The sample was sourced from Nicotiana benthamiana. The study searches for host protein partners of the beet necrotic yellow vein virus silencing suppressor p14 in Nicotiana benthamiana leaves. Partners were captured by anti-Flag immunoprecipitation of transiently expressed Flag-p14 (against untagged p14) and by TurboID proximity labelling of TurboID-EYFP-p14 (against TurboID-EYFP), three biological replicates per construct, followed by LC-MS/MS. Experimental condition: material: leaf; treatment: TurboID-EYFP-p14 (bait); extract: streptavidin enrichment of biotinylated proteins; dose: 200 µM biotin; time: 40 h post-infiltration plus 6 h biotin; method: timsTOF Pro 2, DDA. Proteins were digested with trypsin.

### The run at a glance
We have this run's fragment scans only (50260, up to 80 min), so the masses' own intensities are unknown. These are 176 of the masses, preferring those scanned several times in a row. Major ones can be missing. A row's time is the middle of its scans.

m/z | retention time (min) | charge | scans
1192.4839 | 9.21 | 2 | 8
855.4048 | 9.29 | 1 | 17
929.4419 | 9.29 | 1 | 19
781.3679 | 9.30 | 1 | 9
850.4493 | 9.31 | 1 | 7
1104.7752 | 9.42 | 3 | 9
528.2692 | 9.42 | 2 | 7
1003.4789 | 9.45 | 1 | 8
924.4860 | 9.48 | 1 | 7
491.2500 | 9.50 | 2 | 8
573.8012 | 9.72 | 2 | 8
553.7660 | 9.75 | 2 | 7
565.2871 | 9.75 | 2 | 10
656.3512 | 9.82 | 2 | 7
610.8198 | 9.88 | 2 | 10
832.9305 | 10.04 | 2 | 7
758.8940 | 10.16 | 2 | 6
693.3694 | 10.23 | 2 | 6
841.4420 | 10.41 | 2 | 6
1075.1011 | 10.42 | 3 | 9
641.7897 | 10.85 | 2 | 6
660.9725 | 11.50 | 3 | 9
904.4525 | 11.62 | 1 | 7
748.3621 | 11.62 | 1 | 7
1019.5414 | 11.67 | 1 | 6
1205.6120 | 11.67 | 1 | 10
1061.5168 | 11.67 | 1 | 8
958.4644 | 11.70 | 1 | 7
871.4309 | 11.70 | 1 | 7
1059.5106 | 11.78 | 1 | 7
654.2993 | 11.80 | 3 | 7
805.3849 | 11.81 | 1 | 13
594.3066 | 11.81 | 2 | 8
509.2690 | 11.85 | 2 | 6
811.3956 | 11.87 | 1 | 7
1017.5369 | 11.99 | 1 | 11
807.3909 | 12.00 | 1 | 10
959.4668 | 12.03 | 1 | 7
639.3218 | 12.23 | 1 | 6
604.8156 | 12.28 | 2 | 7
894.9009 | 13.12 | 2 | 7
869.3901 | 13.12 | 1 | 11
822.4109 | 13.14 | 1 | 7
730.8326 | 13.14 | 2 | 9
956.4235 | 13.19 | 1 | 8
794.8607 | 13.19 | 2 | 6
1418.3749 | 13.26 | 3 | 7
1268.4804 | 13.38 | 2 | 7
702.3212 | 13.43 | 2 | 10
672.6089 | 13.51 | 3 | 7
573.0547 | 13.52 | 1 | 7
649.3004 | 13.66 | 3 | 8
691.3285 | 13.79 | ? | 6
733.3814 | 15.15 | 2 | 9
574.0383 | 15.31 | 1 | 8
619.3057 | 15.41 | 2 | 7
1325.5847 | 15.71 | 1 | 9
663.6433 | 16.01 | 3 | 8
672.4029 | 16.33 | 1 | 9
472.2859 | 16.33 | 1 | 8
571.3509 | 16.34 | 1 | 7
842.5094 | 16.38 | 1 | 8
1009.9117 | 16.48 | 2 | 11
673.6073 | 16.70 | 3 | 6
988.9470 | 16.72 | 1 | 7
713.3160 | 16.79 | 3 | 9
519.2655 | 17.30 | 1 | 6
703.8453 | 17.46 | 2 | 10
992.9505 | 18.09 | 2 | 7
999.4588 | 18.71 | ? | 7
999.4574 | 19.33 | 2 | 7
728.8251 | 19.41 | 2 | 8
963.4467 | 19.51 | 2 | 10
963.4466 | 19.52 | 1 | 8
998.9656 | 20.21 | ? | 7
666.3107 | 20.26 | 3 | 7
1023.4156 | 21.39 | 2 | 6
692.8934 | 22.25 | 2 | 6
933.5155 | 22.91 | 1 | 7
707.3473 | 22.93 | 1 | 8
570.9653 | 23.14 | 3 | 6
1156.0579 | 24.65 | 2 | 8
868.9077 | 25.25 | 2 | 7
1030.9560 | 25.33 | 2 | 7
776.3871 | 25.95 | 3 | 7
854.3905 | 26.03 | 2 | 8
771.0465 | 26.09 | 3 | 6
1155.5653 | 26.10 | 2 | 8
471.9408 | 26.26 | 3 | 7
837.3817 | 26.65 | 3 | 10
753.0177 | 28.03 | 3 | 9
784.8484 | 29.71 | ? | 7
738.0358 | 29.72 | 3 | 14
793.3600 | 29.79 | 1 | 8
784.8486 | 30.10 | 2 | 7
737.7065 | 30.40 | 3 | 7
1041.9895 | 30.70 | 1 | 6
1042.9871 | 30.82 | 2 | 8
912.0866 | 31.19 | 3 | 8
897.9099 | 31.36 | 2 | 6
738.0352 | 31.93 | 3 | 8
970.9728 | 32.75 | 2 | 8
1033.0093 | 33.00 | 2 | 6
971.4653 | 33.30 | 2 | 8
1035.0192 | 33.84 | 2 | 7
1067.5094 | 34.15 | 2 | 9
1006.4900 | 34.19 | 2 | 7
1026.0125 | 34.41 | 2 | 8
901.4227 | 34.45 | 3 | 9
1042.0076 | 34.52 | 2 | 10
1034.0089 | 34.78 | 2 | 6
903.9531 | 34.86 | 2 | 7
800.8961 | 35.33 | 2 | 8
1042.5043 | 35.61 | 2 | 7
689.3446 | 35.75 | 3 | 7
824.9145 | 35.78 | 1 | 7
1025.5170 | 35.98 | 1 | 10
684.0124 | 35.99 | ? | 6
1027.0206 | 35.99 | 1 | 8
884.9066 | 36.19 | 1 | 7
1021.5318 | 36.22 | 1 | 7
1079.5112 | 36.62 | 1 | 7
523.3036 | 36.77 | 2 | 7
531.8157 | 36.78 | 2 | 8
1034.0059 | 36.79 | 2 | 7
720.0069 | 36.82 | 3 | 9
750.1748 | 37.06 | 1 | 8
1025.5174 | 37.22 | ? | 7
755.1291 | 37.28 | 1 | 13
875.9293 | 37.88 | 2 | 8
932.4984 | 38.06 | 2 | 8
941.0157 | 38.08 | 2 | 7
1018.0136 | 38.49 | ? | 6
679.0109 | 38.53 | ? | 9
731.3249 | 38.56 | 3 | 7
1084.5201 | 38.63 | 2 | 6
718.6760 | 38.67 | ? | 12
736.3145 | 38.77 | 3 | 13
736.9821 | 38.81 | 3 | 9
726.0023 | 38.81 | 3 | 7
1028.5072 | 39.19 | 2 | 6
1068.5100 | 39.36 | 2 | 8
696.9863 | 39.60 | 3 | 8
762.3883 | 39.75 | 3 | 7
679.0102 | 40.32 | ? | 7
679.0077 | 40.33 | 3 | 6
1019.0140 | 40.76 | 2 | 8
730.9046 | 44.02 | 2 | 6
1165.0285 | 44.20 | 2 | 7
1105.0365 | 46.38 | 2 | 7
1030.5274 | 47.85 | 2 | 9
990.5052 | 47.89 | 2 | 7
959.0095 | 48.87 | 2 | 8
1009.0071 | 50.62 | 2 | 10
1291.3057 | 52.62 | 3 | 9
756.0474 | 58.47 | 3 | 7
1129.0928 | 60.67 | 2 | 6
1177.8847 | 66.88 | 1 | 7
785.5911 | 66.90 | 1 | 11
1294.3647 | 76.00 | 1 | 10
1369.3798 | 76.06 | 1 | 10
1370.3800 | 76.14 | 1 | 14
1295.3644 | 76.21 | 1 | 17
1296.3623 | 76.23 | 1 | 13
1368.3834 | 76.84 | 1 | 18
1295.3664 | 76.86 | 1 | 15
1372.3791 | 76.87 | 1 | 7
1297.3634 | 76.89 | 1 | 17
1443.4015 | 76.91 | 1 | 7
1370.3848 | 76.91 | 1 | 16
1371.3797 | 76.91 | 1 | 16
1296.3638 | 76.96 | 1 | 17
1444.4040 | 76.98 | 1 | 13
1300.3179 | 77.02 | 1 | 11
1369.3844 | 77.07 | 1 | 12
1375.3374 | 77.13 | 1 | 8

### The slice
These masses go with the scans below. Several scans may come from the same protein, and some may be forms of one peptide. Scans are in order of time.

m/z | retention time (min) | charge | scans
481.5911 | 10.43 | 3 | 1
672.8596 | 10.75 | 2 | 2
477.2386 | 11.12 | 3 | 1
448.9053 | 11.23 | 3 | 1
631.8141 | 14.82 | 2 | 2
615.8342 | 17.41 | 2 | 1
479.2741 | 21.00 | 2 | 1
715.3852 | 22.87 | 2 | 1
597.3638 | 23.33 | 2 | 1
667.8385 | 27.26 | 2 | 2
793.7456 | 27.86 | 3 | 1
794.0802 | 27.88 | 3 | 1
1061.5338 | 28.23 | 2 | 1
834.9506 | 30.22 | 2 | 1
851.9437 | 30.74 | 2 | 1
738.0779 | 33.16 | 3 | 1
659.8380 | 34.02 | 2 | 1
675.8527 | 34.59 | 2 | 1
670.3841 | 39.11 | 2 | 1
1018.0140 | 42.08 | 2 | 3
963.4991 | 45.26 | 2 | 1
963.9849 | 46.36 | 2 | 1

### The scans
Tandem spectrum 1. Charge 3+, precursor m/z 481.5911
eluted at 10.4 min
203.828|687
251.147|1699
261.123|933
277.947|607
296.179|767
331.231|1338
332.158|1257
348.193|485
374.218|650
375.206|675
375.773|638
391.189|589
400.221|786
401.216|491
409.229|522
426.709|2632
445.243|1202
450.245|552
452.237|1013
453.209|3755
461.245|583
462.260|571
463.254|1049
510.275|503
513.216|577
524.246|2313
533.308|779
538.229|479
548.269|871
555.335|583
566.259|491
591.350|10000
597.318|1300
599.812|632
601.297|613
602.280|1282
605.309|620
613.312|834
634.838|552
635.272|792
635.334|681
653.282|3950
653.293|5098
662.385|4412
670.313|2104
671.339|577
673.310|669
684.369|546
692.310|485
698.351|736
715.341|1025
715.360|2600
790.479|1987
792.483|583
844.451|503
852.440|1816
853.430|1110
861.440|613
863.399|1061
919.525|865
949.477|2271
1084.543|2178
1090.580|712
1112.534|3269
Suggested sequence: HLSDAEKAPYIAK (confidence 99%)
Source protein: HMG1/2-like protein (LOC104240841, A0A1U7Y5H2, Nicotiana sylvestris)
Explained peaks:
251.147 → b2
261.123 → int(PY)
296.179 → y5(2+)
331.231 → y3
332.158 → int(APY)
348.193 → int(YIA)
391.189 → b7(2+)
400.221 → int(AEKA)
426.709 → b8(2+)
445.243 → int(APYI)
453.209 → b4
524.246 → b5
591.350 → y5
613.312 → b11(2+)
635.272 → b6-H2O
653.293 → b6
662.385 → y6
790.479 → y7
919.525 → y8
949.477 → b9
1084.543 → a10
1112.534 → b10

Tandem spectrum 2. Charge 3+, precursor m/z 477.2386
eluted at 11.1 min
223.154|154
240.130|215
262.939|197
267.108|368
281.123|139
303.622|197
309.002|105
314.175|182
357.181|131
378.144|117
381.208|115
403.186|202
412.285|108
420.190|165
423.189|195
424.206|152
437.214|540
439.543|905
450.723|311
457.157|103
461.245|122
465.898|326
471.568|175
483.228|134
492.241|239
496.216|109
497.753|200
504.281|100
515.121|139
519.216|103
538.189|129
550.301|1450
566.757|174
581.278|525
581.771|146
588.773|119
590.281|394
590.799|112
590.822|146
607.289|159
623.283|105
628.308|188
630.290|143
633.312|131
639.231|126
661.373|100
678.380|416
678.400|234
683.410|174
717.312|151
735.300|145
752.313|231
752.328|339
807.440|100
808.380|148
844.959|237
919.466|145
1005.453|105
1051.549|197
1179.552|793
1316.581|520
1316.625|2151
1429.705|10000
Suggested sequence: LHEENEKLFDR (confidence 99%)
Source protein: Kinesin-like protein KCA2 (LOC104232399, A0A1U7WVG1, Nicotiana sylvestris)
Explained peaks:
223.154 → a2
420.190 → y3-NH3
437.214 → y3
461.245 → y7(2+)
471.568 → p-NH3(3+)
504.281 → int(KLFD)
550.301 → y4
581.278 → y9-H2O(2+)
581.771 → y9-NH3(2+)
590.281 → y9(2+)
623.283 → b5
628.308 → b10(2+)
661.373 → y5-NH3
678.400 → y5
735.300 → b6-NH3
752.328 → b6
807.440 → y6
1179.552 → y9
1316.625 → y10
1429.705 → p

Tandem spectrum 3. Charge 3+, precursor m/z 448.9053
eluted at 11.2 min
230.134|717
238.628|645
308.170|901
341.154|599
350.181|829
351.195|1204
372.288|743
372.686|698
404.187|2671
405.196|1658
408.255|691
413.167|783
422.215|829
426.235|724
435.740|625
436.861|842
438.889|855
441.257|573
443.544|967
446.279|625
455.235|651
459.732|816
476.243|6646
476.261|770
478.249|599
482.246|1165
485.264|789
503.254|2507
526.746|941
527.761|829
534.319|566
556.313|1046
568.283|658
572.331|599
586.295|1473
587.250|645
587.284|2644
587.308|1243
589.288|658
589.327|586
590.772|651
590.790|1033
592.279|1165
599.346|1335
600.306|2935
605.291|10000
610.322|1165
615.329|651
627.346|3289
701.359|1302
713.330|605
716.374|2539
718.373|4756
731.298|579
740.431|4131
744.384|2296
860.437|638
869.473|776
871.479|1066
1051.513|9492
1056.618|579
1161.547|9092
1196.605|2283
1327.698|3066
Suggested sequence: KLDQAALETEAR (confidence 90%)
Source protein: Kinesin-like protein KCA2 (LOC104232399, A0A1U7WVG1, Nicotiana sylvestris)
Explained peaks:
238.628 → y4(2+)
422.215 → y8-NH3(2+)
426.235 → b8-H2O(2+)
476.243 → y4
485.264 → b4
556.313 → b5
587.284 → y5-H2O
600.306 → y11-NH3(2+)
605.291 → y5
610.322 → b6-NH3
627.346 → b6
701.359 → y6-NH3
718.373 → y6
740.431 → b7
860.437 → y8
869.473 → b8

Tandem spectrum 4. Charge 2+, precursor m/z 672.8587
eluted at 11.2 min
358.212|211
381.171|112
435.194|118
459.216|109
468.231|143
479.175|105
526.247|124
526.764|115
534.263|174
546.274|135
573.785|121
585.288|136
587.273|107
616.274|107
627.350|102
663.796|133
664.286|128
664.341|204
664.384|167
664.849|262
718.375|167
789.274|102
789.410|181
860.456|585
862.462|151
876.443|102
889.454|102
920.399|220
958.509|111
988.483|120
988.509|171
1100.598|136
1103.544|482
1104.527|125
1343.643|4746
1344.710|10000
Same neutral mass as scan 3, at another charge and at about the same time. The peaks in common include scan 3's b6, y6 and y8.
Suggested sequence: KLDQAALETEAR (confidence 90%)
Source protein: Kinesin-like protein KCA2 (LOC104232399, A0A1U7WVG1, Nicotiana sylvestris)
Explained peaks:
459.216 → y4-NH3
587.273 → y5-H2O
627.350 → b6
664.341 → p-NH3(2+)
664.849 → p-NH3(2+) 13C
718.375 → y6
789.410 → y7
860.456 → y8
988.509 → y9
1103.544 → y10
1344.710 → p

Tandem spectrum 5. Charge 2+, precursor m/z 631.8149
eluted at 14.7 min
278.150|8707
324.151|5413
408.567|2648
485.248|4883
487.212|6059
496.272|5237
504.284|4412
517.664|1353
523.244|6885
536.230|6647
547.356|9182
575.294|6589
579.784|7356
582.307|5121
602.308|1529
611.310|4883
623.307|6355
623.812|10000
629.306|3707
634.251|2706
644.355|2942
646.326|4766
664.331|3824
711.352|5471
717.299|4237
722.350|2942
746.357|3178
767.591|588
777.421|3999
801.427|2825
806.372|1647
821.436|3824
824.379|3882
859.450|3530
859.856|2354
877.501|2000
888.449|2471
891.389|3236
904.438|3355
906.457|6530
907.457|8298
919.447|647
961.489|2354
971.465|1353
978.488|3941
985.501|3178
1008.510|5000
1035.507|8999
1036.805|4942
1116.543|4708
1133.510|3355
Suggested sequence: NLEEIKEEMK (confidence 95%)
Source protein: Uncharacterized protein LOC104237820 (LOC104237820, A0A1U7XE64, Nicotiana sylvestris)
Explained peaks:
278.150 → y2
324.151 → y5-NH3(2+)
536.230 → y4
623.307 → p-NH3(2+)
646.326 → y5-H2O
664.331 → y5
777.421 → y6
888.449 → y7-H2O
906.457 → y7
985.501 → b8
1035.507 → y8
1116.543 → b9

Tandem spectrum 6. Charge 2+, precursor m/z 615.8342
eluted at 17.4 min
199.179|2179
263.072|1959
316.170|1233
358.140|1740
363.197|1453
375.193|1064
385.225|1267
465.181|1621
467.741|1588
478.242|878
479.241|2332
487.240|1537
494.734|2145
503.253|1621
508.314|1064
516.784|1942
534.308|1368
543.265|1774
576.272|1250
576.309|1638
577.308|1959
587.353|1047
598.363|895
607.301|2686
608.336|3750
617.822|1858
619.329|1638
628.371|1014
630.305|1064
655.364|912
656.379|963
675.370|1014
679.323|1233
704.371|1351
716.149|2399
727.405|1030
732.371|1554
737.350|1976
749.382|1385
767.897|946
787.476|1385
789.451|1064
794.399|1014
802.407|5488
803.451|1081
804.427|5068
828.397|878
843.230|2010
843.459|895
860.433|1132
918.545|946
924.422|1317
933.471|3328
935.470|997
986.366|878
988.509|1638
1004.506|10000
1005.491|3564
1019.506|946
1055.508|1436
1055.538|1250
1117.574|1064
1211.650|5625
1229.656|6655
Suggested sequence: IIAEEVVNSTR (confidence 99%)
Source protein: Uncharacterized protein LOC104240476 (LOC104240476, A0A1U7XRS9, Nicotiana sylvestris)
Explained peaks:
199.179 → a2
363.197 → y3
576.309 → y5
655.364 → b6
675.370 → y6
804.427 → y7
933.471 → y8
1004.506 → y9
1117.574 → y10

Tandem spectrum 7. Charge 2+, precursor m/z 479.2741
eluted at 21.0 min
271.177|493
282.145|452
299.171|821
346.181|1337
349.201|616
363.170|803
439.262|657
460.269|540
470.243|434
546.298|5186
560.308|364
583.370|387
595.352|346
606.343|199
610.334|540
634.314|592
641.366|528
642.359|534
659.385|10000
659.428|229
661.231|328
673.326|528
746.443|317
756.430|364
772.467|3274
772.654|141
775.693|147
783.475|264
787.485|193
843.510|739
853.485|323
Suggested sequence: NAILSLGNR (confidence 99%)
Source protein: Kinesin-like protein KCA2 (LOC104232399, A0A1U7WVG1, Nicotiana sylvestris)
Explained peaks:
271.177 → a3
282.145 → b3-NH3
299.171 → b3
346.181 → y3
546.298 → y5
595.352 → b6-NH3
641.366 → y6-H2O
642.359 → y6-NH3
659.385 → y6
772.467 → y7
843.510 → y8

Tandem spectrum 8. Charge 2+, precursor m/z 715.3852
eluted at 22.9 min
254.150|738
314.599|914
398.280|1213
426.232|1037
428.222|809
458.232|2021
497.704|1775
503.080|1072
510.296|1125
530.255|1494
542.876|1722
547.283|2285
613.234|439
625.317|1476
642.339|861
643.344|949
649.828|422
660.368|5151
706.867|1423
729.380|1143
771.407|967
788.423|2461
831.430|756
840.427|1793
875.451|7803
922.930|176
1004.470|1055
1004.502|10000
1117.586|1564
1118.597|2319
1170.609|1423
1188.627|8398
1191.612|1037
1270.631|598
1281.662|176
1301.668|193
Suggested sequence: LQALESQLTEAAR (confidence 99%)
Source protein: Kinesin-like protein KCA2 (LOC104232399, A0A1U7WVG1, Nicotiana sylvestris)
Explained peaks:
428.222 → y4-H2O
530.255 → y5-NH3
547.283 → y5
625.317 → b6-NH3
642.339 → b6
643.344 → y6-NH3
649.828 → y12-H2O(2+)
660.368 → y6
706.867 → p-NH3(2+)
771.407 → y7-NH3
788.423 → y7
875.451 → y8
1004.502 → y9
1117.586 → y10
1170.609 → y11-H2O
1188.627 → y11

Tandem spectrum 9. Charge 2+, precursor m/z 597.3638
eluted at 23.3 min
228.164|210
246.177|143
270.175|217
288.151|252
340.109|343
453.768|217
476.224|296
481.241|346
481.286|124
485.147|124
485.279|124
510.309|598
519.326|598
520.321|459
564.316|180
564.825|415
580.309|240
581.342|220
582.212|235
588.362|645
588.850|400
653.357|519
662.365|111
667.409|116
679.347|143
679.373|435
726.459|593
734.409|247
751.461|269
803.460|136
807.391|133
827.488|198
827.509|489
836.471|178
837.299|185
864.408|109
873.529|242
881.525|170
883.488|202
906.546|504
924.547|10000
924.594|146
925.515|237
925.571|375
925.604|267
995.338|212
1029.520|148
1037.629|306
Suggested sequence: GVLPTGQPVVVK (confidence 99%)
Source protein: 60S ribosomal protein L27a-3-like (LOC104211183, A0A1U7UWD7, Nicotiana sylvestris)
Explained peaks:
246.177 → y2
453.768 → y9-H2O(2+)
481.241 → int(PTGQP)
510.309 → y10-H2O(2+)
519.326 → y10(2+)
580.309 → int(PTGQPV)
588.362 → p-H2O(2+)
588.850 → p-NH3(2+)
653.357 → b7
726.459 → y7
827.509 → y8
906.546 → y9-H2O
924.547 → y9
1037.629 → y10

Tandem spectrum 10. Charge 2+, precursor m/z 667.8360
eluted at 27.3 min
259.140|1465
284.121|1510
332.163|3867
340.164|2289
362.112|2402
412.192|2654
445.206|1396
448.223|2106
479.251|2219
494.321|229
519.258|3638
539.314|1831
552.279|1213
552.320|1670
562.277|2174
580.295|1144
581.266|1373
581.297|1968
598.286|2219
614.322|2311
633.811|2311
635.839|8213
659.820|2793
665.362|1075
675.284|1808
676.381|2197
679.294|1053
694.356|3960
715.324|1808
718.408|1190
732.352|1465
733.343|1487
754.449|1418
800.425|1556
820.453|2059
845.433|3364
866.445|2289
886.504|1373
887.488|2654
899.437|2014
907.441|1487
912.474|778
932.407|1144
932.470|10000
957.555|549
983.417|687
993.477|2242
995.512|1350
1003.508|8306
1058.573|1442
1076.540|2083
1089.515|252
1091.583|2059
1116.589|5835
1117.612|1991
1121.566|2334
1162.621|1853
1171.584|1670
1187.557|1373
Suggested sequence: AM(ox)LASLDELAER (confidence 90%)
Source protein: Kinesin-like protein KCA2 (LOC104232399, A0A1U7WVG1, Nicotiana sylvestris)
Explained peaks:
332.163 → b3
635.839 → p-CH4SO(2+)
715.324 → y6-NH3
732.352 → y6
845.433 → y7
932.470 → y8
1003.508 → y9
1116.589 → y10

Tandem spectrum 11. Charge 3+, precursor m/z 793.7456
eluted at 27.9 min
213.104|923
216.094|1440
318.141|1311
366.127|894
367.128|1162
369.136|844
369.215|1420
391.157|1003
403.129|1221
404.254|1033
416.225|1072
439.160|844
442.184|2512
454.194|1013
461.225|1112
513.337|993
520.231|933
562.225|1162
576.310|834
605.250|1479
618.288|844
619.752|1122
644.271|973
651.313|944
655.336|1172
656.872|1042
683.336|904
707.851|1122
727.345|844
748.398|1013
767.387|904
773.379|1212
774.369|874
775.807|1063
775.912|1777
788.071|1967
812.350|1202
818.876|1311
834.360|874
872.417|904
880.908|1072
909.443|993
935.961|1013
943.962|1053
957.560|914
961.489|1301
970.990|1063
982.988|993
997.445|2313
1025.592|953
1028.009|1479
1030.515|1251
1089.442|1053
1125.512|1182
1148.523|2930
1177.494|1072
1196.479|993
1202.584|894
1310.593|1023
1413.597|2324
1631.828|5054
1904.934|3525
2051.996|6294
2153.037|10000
Suggested sequence: not identified

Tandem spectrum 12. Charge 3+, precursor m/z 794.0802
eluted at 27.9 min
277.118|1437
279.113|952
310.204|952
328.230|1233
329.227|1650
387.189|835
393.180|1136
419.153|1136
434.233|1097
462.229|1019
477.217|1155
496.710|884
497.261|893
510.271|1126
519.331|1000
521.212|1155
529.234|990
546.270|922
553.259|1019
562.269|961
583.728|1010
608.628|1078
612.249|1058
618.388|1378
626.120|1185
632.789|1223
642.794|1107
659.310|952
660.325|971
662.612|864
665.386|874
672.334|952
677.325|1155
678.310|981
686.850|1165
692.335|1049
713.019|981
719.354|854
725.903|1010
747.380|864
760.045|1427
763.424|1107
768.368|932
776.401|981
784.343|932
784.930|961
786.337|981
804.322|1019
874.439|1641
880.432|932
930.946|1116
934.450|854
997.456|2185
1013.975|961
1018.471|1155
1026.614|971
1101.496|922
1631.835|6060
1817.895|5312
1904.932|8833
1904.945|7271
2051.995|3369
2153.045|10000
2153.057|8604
Suggested sequence: LITFSADPEMQKVEGDTLKEK picked at isotope +1 (confidence 40%)
Source protein: Uncharacterized protein LOC104237820 (LOC104237820, A0A1U7XE64, Nicotiana sylvestris), if the peptide is right
Explained peaks:
387.189 → int(GDTL)
618.388 → y5
672.334 → b12-H2O(2+)
1631.835 → y14
1817.895 → y16
1904.932 → y17
2051.995 → y18
2153.045 → y19

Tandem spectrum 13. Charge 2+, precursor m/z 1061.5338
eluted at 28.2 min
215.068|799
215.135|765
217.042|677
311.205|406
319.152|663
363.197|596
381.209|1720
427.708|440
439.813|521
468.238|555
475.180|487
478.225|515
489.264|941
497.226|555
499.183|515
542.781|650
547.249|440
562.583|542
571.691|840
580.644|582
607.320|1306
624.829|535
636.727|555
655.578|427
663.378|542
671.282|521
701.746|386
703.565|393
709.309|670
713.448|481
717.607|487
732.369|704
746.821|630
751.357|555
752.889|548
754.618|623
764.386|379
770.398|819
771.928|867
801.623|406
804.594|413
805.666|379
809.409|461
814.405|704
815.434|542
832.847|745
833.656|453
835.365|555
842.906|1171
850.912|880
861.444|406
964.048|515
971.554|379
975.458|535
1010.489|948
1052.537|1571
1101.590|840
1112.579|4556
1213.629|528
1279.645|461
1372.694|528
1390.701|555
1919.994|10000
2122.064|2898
Suggested sequence: DSPPVSPAGTTPPVSPFAGAGGR (confidence 90%)
Source protein: Auxin-repressed 12.5 kDa protein-like (LOC104212944, A0A1U7V6L5, Nicotiana sylvestris)
Explained peaks:
478.225 → b5-H2O
607.320 → y13(2+)
732.369 → y8
751.357 → b8
770.398 → y17(2+)
1010.489 → b11
1052.537 → p-H2O(2+)
1112.579 → y12
1213.629 → y13
1372.694 → b15-H2O
1390.701 → b15
1919.994 → y21
2122.064 → p

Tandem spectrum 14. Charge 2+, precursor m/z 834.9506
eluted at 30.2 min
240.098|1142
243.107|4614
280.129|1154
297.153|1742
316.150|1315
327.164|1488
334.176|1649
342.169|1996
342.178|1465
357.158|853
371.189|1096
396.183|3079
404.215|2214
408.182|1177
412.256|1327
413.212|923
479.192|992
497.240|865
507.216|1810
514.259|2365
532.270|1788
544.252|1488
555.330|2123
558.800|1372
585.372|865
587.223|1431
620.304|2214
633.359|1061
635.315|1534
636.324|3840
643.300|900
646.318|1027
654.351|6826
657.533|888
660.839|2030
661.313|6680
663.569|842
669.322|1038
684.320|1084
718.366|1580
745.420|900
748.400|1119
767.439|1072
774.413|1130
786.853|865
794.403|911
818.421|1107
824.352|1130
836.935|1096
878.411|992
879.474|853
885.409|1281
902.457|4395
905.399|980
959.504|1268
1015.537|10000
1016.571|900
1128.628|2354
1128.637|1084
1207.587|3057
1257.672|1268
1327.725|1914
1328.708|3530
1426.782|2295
Suggested sequence: NQVAQLLQLEQEQK (confidence 99%)
Source protein: Kinesin-like protein KCA2 (LOC104232399, A0A1U7WVG1, Nicotiana sylvestris)
Explained peaks:
243.107 → b2
342.178 → b3
371.189 → int(QLE)
396.183 → b4-NH3
404.215 → y3
412.256 → int(VAQL)
413.212 → b4
514.259 → y4-H2O
532.270 → y4
643.300 → y5-H2O
654.351 → b6
661.313 → y5
767.439 → b7
774.413 → y6
902.457 → y7
1015.537 → y8
1128.628 → y9
1327.725 → y11
1426.782 → y12

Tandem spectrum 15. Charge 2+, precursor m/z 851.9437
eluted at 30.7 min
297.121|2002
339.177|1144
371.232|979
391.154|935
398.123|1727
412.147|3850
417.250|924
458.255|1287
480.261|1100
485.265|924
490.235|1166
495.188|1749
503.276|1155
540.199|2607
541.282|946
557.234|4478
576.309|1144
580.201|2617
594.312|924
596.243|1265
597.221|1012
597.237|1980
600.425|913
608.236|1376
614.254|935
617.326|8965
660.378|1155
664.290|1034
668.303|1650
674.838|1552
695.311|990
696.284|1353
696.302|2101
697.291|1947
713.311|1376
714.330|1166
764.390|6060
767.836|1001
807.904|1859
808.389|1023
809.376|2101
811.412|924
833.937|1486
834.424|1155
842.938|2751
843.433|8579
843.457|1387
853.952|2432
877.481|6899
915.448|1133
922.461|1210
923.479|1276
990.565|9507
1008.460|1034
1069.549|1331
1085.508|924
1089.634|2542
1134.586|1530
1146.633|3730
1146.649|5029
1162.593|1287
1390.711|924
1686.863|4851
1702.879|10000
Suggested sequence: QANDQGVLLFNEVQK (confidence 99%)
Source protein: Kinesin-like protein KCA2 (LOC104232399, A0A1U7WVG1, Nicotiana sylvestris)
Explained peaks:
297.121 → b3-NH3
412.147 → b4-NH3
485.265 → y4-H2O
503.276 → y4
540.199 → b5-NH3
557.234 → b5
596.243 → b6-H2O
597.221 → b6-NH3
614.254 → b6
617.326 → y5
695.311 → b7-H2O
696.302 → b7-NH3
713.311 → b7
764.390 → y6
808.389 → b8-H2O
809.376 → b8-NH3
842.938 → p-H2O(2+)
843.433 → p-NH3(2+)
877.481 → y7
922.461 → b9-NH3
990.565 → y8
1069.549 → b10-NH3
1089.634 → y9
1146.649 → y10
1702.879 → p

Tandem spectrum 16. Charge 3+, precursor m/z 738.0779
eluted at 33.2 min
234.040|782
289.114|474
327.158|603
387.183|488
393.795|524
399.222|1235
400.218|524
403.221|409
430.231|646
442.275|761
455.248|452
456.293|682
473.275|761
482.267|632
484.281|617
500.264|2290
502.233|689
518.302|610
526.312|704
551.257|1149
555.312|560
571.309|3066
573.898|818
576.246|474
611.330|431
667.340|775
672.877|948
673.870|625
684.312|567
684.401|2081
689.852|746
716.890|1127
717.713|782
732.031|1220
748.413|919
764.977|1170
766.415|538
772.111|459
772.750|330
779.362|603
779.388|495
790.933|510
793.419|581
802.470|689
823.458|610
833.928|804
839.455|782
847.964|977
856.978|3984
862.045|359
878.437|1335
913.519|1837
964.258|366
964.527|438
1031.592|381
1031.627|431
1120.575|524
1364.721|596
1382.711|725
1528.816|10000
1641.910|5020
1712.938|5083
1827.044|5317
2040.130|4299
Suggested sequence: ATDVLALPSPTDKTDGTVALVK (confidence 90%)
Source protein: Kinesin-like protein KCA2 (LOC104232399, A0A1U7WVG1, Nicotiana sylvestris)
Explained peaks:
387.183 → b4
399.222 → int(DVLA)
482.267 → b5-H2O
500.264 → b5
571.309 → b6
672.877 → y13(2+)
684.401 → b7
802.470 → y8
833.928 → b17-NH3(2+)
847.964 → y17-H2O(2+)
856.978 → y17(2+)
913.519 → y18(2+)
1031.627 → y10
1528.816 → y15
1641.910 → y16
1712.938 → y17
2040.130 → y20

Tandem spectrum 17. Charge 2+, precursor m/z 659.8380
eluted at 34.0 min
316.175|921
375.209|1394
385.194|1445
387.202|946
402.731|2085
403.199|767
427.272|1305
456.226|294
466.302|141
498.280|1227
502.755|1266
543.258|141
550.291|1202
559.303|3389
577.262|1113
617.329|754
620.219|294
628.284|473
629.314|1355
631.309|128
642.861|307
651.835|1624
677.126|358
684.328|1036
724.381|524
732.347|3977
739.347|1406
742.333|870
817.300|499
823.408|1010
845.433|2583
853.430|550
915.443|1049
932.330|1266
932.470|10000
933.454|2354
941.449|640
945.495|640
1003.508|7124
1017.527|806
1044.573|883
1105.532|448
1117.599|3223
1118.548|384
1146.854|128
Compared with scan 10, this peptide measures about 16.00 Da lighter. Recurring here: scan 10's y6, y7, y8 and y9. Moved by the same mass: scan 10's b3 to 316.175.
Suggested sequence: AMLASLDELAER (confidence 90%)
Source protein: Kinesin-like protein KCA2 (LOC104232399, A0A1U7WVG1, Nicotiana sylvestris)
Explained peaks:
316.175 → b3
387.202 → b4
403.199 → int(MLAS)
456.226 → b5-H2O
550.291 → y10-NH3(2+)
617.329 → y5
684.328 → b7-H2O
732.347 → y6
845.433 → y7
915.443 → y8-NH3
932.470 → y8
1003.508 → y9

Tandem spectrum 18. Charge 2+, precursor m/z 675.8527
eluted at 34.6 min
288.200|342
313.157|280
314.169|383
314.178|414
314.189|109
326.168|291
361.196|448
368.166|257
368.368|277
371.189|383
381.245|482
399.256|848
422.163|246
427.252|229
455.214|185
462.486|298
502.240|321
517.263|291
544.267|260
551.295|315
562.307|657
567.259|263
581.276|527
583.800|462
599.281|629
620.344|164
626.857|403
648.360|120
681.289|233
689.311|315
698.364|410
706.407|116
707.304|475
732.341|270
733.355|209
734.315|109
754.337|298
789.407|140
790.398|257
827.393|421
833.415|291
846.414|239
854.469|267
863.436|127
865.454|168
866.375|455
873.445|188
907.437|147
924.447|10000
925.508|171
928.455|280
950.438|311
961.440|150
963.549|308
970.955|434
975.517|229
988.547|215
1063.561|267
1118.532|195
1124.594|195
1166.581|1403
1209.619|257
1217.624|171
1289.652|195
Suggested sequence: ALELPEVYMSAK (confidence 99%)
Source protein: Uncharacterized protein LOC104237820 (LOC104237820, A0A1U7XE64, Nicotiana sylvestris)
Explained peaks:
314.169 → b3
326.168 → int(PEV)
399.256 → a4
427.252 → b4
581.276 → y5-H2O
583.800 → y10(2+)
599.281 → y5
698.364 → y6
707.304 → int(PEVYMS)
827.393 → y7
907.437 → y8-NH3
924.447 → y8
1166.581 → y10

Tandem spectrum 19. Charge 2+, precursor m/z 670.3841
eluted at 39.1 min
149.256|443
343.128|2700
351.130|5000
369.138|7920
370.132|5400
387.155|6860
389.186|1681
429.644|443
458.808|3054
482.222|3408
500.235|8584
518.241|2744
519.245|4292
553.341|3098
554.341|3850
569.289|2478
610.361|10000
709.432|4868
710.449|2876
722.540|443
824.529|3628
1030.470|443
Suggested sequence: (ac)-SSTSLLVGPPALR (confidence 90%)
Source protein: Uncharacterized protein LOC104237820 (LOC104237820, A0A1U7XE64, Nicotiana sylvestris)
Explained peaks:
387.155 → b4-H2O
500.235 → b5-H2O
518.241 → b5
553.341 → y5
610.361 → y6
709.432 → y7

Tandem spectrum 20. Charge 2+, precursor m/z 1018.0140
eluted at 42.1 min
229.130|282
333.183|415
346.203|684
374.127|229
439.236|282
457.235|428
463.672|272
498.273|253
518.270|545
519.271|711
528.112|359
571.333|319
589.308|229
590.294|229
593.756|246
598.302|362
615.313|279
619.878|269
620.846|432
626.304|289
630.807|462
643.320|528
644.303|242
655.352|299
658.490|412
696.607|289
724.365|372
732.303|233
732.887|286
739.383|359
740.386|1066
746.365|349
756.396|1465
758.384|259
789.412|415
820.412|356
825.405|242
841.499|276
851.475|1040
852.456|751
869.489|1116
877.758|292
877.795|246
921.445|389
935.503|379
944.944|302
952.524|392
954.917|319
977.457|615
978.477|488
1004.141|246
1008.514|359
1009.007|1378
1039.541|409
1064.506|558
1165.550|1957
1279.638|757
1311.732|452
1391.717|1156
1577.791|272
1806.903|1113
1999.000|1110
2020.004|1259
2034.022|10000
Suggested sequence: none found
A peptide near this m/z would explain some peaks: INTQWLLTSGTTEANAWK (2+, m/z 1017.51): y4 518.270, y5 589.308, b5 643.320, b7 869.489, y10 1064.506, y11 1165.550, y13 1391.717, y14 1577.791, y16 1806.903

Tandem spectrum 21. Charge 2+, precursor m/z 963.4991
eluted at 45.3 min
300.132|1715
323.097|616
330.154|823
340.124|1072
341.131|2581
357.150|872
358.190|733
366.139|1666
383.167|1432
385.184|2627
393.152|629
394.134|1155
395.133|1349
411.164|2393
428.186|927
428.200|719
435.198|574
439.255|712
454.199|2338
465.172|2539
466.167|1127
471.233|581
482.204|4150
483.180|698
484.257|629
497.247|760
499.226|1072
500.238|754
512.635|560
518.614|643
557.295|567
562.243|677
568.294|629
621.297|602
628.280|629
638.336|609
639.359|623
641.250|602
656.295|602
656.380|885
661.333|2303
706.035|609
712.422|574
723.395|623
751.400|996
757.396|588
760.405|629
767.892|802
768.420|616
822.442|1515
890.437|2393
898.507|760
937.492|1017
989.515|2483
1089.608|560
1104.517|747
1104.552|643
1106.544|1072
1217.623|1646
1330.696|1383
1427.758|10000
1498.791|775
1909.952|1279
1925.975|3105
Suggested sequence: ANNGAAPLIDVTQFGYFK (confidence 98%)
Source protein: 60S ribosomal protein L27a-3-like (LOC104211183, A0A1U7UWD7, Nicotiana sylvestris)
Explained peaks:
300.132 → b3
340.124 → b4-NH3
357.150 → b4
411.164 → b5-NH3
428.186 → b5
439.255 → int(PLID)
471.233 → a6
482.204 → b6-NH3
497.247 → y4-NH3
499.226 → b6
661.333 → y5
822.442 → b9
890.437 → y7
937.492 → b10
989.515 → y8
1104.552 → y9
1217.623 → y10
1330.696 → y11
1427.758 → y12
1498.791 → y13
1925.975 → p

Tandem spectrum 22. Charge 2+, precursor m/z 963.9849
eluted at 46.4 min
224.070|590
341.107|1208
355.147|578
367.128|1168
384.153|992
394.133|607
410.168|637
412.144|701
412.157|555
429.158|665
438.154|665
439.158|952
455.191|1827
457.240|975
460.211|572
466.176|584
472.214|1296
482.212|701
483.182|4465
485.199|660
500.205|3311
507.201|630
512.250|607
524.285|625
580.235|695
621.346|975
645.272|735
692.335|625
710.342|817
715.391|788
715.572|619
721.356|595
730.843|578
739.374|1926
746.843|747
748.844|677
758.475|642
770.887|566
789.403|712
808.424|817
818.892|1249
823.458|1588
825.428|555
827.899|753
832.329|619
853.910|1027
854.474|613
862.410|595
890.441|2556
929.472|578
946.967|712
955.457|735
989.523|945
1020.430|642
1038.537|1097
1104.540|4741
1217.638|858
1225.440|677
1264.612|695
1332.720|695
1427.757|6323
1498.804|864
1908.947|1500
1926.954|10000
Suggested sequence: AN(deam)NGAAPLIDVTQFGYFK (confidence 45%); or ANN(deam)GAAPLIDVTQFGYFK (confidence 45%)
Source protein: 60S ribosomal protein L27a-3-like (LOC104211183, A0A1U7UWD7, Nicotiana sylvestris)
Explained peaks, taking the likeliest candidate:
341.107 → b4-NH3
412.144 → b5-NH3
457.240 → y3
472.214 → a6
483.182 → b6-NH3
500.205 → b6
580.235 → b7-NH3
692.335 → b8-H2O
710.342 → b8
789.403 → y6
890.441 → y7
955.457 → p-NH3(2+)
989.523 → y8
1104.540 → y9
1217.638 → y10
1427.757 → y12
1498.804 → y13
1926.954 → p

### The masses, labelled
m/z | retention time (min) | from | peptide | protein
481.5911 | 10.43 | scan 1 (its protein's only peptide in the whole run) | HLSDAEKAPYIAK | HMG1/2-like protein (A0A1U7Y5H2) (rests on one peptide)
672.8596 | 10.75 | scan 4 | KLDQAALETEAR | Kinesin-like protein KCA2 (A0A1U7WVG1)
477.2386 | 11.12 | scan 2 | LHEENEKLFDR | Kinesin-like protein KCA2 (A0A1U7WVG1)
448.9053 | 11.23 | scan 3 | KLDQAALETEAR | Kinesin-like protein KCA2 (A0A1U7WVG1)
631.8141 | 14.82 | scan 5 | NLEEIKEEMK | Uncharacterized protein LOC104237820 (A0A1U7XE64)
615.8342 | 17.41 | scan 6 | IIAEEVVNSTR | Uncharacterized protein LOC104240476 (A0A1U7XRS9)
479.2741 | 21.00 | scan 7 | NAILSLGNR | Kinesin-like protein KCA2 (A0A1U7WVG1)
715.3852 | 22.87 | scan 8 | LQALESQLTEAAR | Kinesin-like protein KCA2 (A0A1U7WVG1)
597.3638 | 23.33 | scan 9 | GVLPTGQPVVVK | 60S ribosomal protein L27a-3-like (A0A1U7UWD7)
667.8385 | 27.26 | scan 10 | AM(ox)LASLDELAER | Kinesin-like protein KCA2 (A0A1U7WVG1)
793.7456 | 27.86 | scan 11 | unlabelled | -
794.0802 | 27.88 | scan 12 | LITFSADPEMQKVEGDTLKEK picked at isotope +1 (only a guess) | Uncharacterized protein LOC104237820 (A0A1U7XE64), if the peptide is right
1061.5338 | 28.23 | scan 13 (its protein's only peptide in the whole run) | DSPPVSPAGTTPPVSPFAGAGGR | Auxin-repressed 12.5 kDa protein-like (A0A1U7V6L5) (rests on one peptide)
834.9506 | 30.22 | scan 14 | NQVAQLLQLEQEQK | Kinesin-like protein KCA2 (A0A1U7WVG1)
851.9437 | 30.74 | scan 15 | QANDQGVLLFNEVQK | Kinesin-like protein KCA2 (A0A1U7WVG1)
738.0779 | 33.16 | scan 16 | ATDVLALPSPTDKTDGTVALVK | Kinesin-like protein KCA2 (A0A1U7WVG1)
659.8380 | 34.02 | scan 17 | AMLASLDELAER | Kinesin-like protein KCA2 (A0A1U7WVG1)
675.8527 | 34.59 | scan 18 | ALELPEVYMSAK | Uncharacterized protein LOC104237820 (A0A1U7XE64)
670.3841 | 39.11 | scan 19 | (ac)-SSTSLLVGPPALR | Uncharacterized protein LOC104237820 (A0A1U7XE64)
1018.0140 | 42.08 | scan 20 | unlabelled | -
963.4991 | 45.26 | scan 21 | ANNGAAPLIDVTQFGYFK | 60S ribosomal protein L27a-3-like (A0A1U7UWD7)
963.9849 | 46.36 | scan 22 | AN(deam)NGAAPLIDVTQFGYFK (site uncertain) | 60S ribosomal protein L27a-3-like (A0A1U7UWD7)

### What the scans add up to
- Scans 2, 3, 4, 7, 8, 10, 14, 15, 16 and 17: 8 peptides of Kinesin-like protein KCA2 (LOC104232399, A0A1U7WVG1, Nicotiana sylvestris). These scans cover residues 117-128, 461-469, 509-523, 558-571, 588-600, 650-660, 699-720 and 1113-1124 of its 1299 residues.
- Scans 5, 18 and 19: 3 peptides of Uncharacterized protein LOC104237820 (LOC104237820, A0A1U7XE64, Nicotiana sylvestris). These scans cover residues 2-14, 204-213 and 338-349 of its 634 residues. Scan 12 may belong here too.
- Scans 9, 21 and 22: 2 peptides of 60S ribosomal protein L27a-3-like (LOC104211183, A0A1U7UWD7, Nicotiana sylvestris). These scans cover residues 92-109 and 114-125 of its 148 residues.